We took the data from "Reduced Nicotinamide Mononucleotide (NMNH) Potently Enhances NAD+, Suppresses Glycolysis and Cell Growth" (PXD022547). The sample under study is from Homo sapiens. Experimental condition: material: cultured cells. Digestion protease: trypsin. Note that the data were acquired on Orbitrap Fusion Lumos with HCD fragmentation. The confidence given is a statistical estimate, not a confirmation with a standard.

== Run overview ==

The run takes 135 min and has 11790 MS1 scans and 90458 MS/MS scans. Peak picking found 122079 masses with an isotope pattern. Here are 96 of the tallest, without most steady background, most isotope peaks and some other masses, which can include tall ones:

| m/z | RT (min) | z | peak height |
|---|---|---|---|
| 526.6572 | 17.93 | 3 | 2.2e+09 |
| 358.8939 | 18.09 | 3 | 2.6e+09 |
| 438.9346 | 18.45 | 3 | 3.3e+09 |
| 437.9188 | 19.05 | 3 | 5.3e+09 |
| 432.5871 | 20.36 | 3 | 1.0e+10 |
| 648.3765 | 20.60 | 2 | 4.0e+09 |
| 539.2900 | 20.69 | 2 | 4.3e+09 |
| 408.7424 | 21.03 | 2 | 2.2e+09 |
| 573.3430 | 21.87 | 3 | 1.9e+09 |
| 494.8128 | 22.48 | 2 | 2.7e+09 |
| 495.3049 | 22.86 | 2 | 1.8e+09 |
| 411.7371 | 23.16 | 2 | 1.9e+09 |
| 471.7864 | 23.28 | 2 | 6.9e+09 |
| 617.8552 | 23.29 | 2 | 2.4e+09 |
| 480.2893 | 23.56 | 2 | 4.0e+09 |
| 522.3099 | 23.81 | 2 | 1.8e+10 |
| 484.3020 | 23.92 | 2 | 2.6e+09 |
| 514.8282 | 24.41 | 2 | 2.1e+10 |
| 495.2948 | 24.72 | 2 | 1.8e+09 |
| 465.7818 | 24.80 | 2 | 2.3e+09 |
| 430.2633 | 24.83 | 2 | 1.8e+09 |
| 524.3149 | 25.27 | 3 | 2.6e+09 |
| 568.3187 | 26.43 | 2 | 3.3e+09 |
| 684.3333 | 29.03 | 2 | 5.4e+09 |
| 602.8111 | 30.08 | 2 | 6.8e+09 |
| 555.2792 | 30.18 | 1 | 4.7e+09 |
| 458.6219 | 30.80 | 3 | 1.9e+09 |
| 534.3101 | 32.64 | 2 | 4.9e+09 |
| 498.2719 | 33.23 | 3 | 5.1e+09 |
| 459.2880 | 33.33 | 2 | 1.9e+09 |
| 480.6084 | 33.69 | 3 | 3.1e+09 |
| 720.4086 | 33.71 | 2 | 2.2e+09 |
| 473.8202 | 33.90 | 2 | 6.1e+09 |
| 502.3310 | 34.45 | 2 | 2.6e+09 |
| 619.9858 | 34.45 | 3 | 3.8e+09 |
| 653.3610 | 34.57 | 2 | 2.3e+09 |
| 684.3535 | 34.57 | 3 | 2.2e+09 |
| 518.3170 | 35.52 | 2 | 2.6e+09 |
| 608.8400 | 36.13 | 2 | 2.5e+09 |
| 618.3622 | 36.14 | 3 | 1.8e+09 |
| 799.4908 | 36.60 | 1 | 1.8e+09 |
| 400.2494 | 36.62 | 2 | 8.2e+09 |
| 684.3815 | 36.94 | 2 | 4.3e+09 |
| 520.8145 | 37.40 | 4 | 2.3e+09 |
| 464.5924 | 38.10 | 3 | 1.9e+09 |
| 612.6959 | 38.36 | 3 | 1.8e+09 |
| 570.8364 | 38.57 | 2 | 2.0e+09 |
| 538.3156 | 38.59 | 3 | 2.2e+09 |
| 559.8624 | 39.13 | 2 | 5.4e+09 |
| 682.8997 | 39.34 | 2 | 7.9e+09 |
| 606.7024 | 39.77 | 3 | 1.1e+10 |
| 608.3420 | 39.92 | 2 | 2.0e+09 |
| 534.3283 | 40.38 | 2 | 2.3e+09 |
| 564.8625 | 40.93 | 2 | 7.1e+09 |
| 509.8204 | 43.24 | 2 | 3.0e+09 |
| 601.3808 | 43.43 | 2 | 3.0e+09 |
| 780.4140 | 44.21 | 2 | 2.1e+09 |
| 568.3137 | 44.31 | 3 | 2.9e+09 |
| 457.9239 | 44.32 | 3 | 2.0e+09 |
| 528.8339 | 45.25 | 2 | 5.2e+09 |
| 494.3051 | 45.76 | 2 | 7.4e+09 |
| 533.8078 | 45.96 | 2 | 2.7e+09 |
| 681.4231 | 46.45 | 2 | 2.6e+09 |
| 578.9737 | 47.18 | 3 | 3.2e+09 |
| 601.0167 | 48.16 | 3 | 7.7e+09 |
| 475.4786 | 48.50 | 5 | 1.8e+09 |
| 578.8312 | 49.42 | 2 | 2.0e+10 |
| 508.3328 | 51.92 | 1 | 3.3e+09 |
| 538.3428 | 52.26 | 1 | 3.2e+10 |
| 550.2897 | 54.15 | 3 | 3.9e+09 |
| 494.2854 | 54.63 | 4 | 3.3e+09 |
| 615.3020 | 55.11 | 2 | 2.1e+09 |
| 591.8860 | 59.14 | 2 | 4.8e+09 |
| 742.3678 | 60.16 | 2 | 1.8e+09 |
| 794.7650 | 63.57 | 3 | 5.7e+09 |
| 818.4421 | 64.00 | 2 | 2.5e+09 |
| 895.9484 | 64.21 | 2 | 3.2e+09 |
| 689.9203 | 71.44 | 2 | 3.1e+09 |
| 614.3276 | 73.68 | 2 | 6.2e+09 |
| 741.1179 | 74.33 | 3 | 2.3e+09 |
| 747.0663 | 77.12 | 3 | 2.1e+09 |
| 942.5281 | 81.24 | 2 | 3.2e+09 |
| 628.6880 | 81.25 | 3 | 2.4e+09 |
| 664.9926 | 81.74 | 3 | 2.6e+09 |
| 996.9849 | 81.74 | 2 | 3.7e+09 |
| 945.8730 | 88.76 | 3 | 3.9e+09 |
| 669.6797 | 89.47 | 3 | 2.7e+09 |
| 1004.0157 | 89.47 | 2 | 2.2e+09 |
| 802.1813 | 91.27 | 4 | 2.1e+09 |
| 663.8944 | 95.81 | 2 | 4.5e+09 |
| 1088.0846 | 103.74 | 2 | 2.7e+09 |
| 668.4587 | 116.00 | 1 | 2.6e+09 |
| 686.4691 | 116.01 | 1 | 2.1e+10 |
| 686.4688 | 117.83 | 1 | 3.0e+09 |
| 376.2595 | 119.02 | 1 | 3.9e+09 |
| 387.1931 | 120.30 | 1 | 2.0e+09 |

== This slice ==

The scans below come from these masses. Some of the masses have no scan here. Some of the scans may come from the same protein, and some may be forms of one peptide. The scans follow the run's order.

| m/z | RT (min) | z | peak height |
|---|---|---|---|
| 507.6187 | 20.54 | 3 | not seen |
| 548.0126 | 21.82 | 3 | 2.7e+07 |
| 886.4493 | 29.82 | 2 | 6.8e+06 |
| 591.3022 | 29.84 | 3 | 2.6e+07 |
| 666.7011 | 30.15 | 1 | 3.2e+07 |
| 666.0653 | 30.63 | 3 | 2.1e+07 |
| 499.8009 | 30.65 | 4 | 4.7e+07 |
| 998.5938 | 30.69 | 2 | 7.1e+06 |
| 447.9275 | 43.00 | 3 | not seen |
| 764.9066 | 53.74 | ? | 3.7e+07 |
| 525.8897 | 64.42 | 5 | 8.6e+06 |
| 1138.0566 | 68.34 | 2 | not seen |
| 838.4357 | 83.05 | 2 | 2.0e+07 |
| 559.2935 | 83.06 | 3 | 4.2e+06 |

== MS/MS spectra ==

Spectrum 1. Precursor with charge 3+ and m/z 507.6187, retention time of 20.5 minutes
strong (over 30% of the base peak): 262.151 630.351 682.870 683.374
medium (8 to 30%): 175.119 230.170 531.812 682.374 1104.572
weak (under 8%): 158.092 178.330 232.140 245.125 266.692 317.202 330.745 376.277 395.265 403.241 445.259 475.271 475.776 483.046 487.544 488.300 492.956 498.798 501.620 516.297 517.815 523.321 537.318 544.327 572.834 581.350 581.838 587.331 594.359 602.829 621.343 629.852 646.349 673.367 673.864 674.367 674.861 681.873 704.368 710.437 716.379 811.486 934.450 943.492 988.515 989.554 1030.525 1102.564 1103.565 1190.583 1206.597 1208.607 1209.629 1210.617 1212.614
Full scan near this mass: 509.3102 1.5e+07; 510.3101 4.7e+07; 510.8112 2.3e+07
Assigned peaks:
ion	m/z
y1 +R	175.119
y2 +S	262.151
y5 2+ +K[TMT6plex]AD	403.241
y10 2+	602.829
b1 +[TMT6plex]-S	317.202
b3 +GA	445.259
b4 +A	516.297
b5 +A	587.331
b6 +E	716.379
b7 2+ +K[TMT6plex]	537.318
b8 2+ +A	572.834
b9 2+ +D	630.351
b10 2+ +S	673.864
y1-NH3	158.092
y2-NH3	245.125
y7-NH3	988.515
b9-H2O 2+	621.343
a4	488.300
prec-H2O 3+	501.620
internal-K[TMT6plex]AD	544.327
internal-EK[TMT6plex]AD	673.367
whole tag	230.170
b10 2+ M+1	674.367
ID: [TMT6plex]-SGAAAEK[TMT6plex]ADSR
How sure: firm, 99%
From: WD repeat-containing protein 76 (WDR76, Q9H967)

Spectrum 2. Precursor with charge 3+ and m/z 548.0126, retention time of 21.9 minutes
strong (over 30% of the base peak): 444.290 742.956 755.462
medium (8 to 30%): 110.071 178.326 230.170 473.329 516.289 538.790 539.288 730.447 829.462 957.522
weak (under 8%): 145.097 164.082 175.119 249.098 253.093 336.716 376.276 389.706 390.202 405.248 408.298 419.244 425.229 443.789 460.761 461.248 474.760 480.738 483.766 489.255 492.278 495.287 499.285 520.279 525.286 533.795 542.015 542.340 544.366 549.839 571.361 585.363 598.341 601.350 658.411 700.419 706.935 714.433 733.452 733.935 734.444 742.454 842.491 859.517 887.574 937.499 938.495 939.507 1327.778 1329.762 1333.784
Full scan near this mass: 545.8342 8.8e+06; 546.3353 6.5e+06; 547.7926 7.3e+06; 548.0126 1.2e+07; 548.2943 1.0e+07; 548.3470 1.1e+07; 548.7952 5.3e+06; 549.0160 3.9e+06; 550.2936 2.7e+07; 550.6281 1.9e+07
Assigned peaks:
ion	m/z
y1 +K[TMT6plex]	376.276
y2 +P	473.329
y3 +A	544.366
y4 +N	658.411
y5 +P	755.462
b4	887.574
b4 2+	444.290
b6 2+ +PN	549.839
b7 2+ +A	585.363
prec-H2O 3+	542.015
prec-NH3 3+	542.340
whole tag	230.170
ID: [TMT6plex]-KGK[TMT6plex]DPNAPK[TMT6plex]
How sure: tentative, 55%
Lower-ranked matches: K[TMT6plex]GK[TMT6plex]DPNAPK[TMT6plex] (speculative, 25%)
The doubt is over which residue is modified.
From: FACT complex subunit SSRP1 (SSRP1, Q08945)

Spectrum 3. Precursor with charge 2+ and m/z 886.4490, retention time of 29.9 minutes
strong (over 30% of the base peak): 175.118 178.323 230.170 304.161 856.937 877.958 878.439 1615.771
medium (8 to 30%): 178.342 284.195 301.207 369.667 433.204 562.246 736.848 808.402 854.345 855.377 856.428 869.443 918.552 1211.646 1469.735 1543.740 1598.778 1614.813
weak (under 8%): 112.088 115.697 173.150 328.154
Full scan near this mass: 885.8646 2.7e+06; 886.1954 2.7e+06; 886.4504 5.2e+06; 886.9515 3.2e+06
Assigned peaks:
ion	m/z
y1 +R	175.118
y2 +E	304.161
y3 +E	433.204
y4 +E	562.246
y6 +YE	854.345
b1 +[TMT6plex]-A	301.207
b4 +MK[TMT6plex]E	918.552
Imm-R-NH3	112.088
whole tag	230.170
ID: [TMT6plex]-AMK[TMT6plex]EYEEEER
How sure: firm, 99%
From: Hsp90 co-chaperone Cdc37 (CDC37, Q16543)

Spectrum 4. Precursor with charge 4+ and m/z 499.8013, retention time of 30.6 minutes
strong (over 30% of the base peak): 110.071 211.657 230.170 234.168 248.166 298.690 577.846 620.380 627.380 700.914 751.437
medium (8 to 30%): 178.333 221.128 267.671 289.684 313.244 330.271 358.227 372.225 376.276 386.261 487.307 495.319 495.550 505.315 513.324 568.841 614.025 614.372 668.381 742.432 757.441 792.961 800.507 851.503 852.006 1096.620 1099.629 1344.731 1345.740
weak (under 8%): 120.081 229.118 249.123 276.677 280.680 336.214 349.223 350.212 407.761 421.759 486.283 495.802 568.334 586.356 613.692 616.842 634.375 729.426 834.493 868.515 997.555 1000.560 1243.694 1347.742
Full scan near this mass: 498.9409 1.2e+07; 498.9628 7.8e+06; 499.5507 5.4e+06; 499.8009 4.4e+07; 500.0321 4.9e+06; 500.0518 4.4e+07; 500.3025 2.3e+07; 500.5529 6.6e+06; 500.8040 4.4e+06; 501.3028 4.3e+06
Assigned peaks:
ion	m/z
y1 +K[TMT6plex]	376.276
y2 +E	505.315
y3 +Y	668.381
y4 2+ +K[TMT6plex]	513.324
y5 2+ +E	577.846
y6 2+ +V	627.380
y7 2+ +F	700.914
y8 2+ +T	751.437
y9 3+ +K[TMT6plex]	620.380
b2 +HK[TMT6plex]	495.319
b2 2+	248.166
b3 2+ +T	298.690
b4 2+ +F	372.225
b5 2+ +V	421.759
b6 2+ +E	486.283
y2-H2O	487.307
y5-H2O 2+	568.841
y8-H2O 2+	742.432
b3-H2O 2+	289.684
prec-NH3 4+	495.550
internal-TF-CO	221.128
internal-VE	229.118
internal-TF	249.123
Imm-H	110.071
Imm-F	120.081
whole tag	230.170
prec-NH3 4+ M+1	495.802
ID: HK[TMT6plex]TFVEK[TMT6plex]YEK[TMT6plex]
How sure: firm, 99%
From: Hsp90 co-chaperone Cdc37 (CDC37, Q16543)

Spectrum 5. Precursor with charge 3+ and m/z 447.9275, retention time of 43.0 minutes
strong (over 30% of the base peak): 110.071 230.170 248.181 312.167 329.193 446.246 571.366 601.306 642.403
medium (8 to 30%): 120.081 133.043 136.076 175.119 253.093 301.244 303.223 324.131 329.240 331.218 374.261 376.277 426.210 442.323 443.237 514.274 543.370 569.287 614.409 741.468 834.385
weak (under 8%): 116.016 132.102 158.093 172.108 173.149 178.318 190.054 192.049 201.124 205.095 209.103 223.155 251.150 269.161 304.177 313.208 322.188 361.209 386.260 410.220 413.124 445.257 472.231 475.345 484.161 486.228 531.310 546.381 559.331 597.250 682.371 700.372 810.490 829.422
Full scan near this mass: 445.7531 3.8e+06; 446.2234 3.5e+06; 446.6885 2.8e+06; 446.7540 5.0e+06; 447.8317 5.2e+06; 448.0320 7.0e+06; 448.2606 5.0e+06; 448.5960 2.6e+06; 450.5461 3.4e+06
Assigned peaks:
ion	m/z
y1 +R	175.119
y3 +PG	329.193
y4 +N	443.237
y5 +A	514.274
y6 +S	601.306
y7 +V	700.372
b1 +[TMT6plex]-V	329.240
b2 +L	442.323
b3 +E	571.366
b4 +A	642.403
b5 +V	741.468
y1-NH3	158.093
y3-NH3	312.167
y4-NH3	426.210
b6-H2O	810.490
a1	301.244
a3	543.370
a4	614.409
whole tag	230.170
ID: [TMT6plex]-VLEAVSANPGR
How sure: firm, 99%
From: tRNA (guanine(26)-N(2))-dimethyltransferase (TRMT1, Q9NXH9)

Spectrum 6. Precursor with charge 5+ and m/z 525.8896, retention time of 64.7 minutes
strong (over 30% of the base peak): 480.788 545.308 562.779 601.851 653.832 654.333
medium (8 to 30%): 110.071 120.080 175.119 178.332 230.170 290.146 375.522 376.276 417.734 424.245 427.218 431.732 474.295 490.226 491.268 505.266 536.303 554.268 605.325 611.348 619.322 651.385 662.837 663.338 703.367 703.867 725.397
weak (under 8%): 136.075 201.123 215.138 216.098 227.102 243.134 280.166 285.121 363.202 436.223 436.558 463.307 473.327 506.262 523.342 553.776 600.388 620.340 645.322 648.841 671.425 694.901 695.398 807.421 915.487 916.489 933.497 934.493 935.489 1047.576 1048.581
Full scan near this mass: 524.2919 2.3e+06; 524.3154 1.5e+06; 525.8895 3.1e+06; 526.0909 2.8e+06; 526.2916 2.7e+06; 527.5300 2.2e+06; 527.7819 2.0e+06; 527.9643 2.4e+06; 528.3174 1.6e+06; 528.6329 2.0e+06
Assigned peaks:
ion	m/z
y1 +R	175.119
y2 +D	290.146
y4 +AE	490.226
y5 2+ +K[TMT6plex]	424.245
y6 2+ +L	480.788
y7 2+ +E	545.308
y8 2+ +I	601.851
y9 2+ +V	651.385
y10 2+ +S	694.901
b2 +[TMT6plex]-ML	474.295
b3 +H	611.348
b4 +N	725.397
b4 2+	363.202
b5 2+ +H	431.732
b6 2+ +F	505.266
b7 2+ +D	562.779
b7 3+	375.522
b8 2+ +L	619.322
b9 2+ +S	662.837
y7-H2O 2+	536.303
b7-H2O 2+	553.776
b7-NH3 2+	554.268
b9-H2O 2+	653.832
b10-H2O 2+	703.367
internal-LS	201.123
internal-IE-CO	215.138
internal-IE	243.134
internal-ELK[TMT6plex]	600.388
internal-ELK[TMT6plex]A	671.425
Imm-H	110.071
Imm-F	120.080
whole tag	230.170
b9-H2O 2+ M+1	654.333
b9 2+ M+1	663.338
y10 2+ M+1	695.398
b10-H2O 2+ M+1	703.867
ID: [TMT6plex]-MLHNHFDLSVIELK[TMT6plex]AEDR
How sure: firm, 99%
From: Cell division control protein 45 homolog (CDC45, O75419)

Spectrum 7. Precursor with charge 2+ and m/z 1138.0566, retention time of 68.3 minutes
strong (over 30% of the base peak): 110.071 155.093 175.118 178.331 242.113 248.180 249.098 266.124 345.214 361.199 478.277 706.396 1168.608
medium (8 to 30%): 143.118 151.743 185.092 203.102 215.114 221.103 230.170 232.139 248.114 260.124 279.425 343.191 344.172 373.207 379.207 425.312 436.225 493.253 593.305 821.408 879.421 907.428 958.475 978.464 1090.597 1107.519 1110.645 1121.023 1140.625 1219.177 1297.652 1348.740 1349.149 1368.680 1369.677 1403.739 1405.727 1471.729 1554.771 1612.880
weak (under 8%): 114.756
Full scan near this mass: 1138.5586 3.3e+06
Assigned peaks:
ion	m/z
y1 +R	175.118
y2 +G	232.139
y4 +FV	478.277
y5 +D	593.305
y6 +L	706.396
y7 +D	821.408
y8 +H	958.475
y10 +PI	1168.608
y11 +E	1297.652
y12 +A	1368.680
y13 +W	1554.771
b2 +HQ	266.124
b3 +L	379.207
b4 +G	436.225
b5 +G	493.253
b8 +PMW	907.428
b9 +A	978.464
b10 +E	1107.519
y2-NH3	215.114
b2-H2O	248.114
b2-NH3	249.098
b3-H2O	361.199
Imm-H	110.071
y12 M+1	1369.677
ID: HQLGGPMWAEPIHDLDFVGR
How sure: firm, 99%
From: tRNA (guanine(26)-N(2))-dimethyltransferase (TRMT1, Q9NXH9)

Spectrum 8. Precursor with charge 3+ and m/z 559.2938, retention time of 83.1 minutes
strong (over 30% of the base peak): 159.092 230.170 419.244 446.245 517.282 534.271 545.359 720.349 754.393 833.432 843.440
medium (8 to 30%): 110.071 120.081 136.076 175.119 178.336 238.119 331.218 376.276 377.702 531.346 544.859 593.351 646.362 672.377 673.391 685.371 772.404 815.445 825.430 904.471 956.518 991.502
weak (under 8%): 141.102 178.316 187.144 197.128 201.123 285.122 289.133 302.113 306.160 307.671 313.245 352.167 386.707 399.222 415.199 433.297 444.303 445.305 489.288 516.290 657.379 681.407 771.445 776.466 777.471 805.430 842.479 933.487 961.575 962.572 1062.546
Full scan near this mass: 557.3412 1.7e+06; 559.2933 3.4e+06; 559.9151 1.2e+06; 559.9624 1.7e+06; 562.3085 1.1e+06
Assigned peaks:
ion	m/z
y1 +R	175.119
y2 +M	306.160
y3 +I	419.244
y4 +D	534.271
y5 +W	720.349
y6 +L	833.432
y7 +A	904.471
y8 +S	991.502
y9 +A	1062.546
b1 +[TMT6plex]-T	331.218
b2 +D	446.245
b3 +A	517.282
b5 +PA	685.371
b6 +S	772.404
b7 +A	843.440
b8 +L	956.518
y2-NH3	289.133
y5-NH3 2+	352.167
b6-H2O	754.393
b7-H2O	825.430
a3	489.288
a5	657.379
a7	815.445
internal-WD	302.113
internal-LWD	415.199
Imm-W	159.092
whole tag	230.170
ID: [TMT6plex]-TDAPASALWDIMR
How sure: firm, 99%
From: tRNA (guanine(26)-N(2))-dimethyltransferase (TRMT1, Q9NXH9)

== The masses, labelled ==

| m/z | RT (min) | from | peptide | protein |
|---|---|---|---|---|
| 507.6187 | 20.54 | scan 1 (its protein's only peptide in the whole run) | [TMT6plex]-SGAAAEK[TMT6plex]ADSR | WDR76 (rests on one peptide) |
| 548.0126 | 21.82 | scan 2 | [TMT6plex]-KGK[TMT6plex]DPNAPK[TMT6plex] (site uncertain) | SSRP1 |
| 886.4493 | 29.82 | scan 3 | [TMT6plex]-AMK[TMT6plex]EYEEEER | CDC37 |
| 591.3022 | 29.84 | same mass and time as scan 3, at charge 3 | [TMT6plex]-AMK[TMT6plex]EYEEEER | CDC37 |
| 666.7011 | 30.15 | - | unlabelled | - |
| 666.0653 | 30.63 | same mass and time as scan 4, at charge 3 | HK[TMT6plex]TFVEK[TMT6plex]YEK[TMT6plex] | CDC37 |
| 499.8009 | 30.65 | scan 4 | HK[TMT6plex]TFVEK[TMT6plex]YEK[TMT6plex] | CDC37 |
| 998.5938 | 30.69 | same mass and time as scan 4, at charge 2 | HK[TMT6plex]TFVEK[TMT6plex]YEK[TMT6plex] | CDC37 |
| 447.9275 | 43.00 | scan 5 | [TMT6plex]-VLEAVSANPGR | TRMT1 |
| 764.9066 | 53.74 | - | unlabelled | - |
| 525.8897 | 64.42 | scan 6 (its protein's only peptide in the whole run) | [TMT6plex]-MLHNHFDLSVIELK[TMT6plex]AEDR | CDC45 (rests on one peptide) |
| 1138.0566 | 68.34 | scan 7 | HQLGGPMWAEPIHDLDFVGR | TRMT1 |
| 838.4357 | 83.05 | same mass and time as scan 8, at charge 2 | [TMT6plex]-TDAPASALWDIMR | TRMT1 |
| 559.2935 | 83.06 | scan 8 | [TMT6plex]-TDAPASALWDIMR | TRMT1 |

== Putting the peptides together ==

- Scans 3 and 4: 2 peptides of Hsp90 co-chaperone Cdc37 (CDC37, Q16543). These scans cover residues 148-157 and 274-283 of its 378 residues.
- Scans 5, 7 and 8: 3 peptides of tRNA (guanine(26)-N(2))-dimethyltransferase (TRMT1, Q9NXH9). These scans cover residues 391-421 and 488-500 of its 659 residues.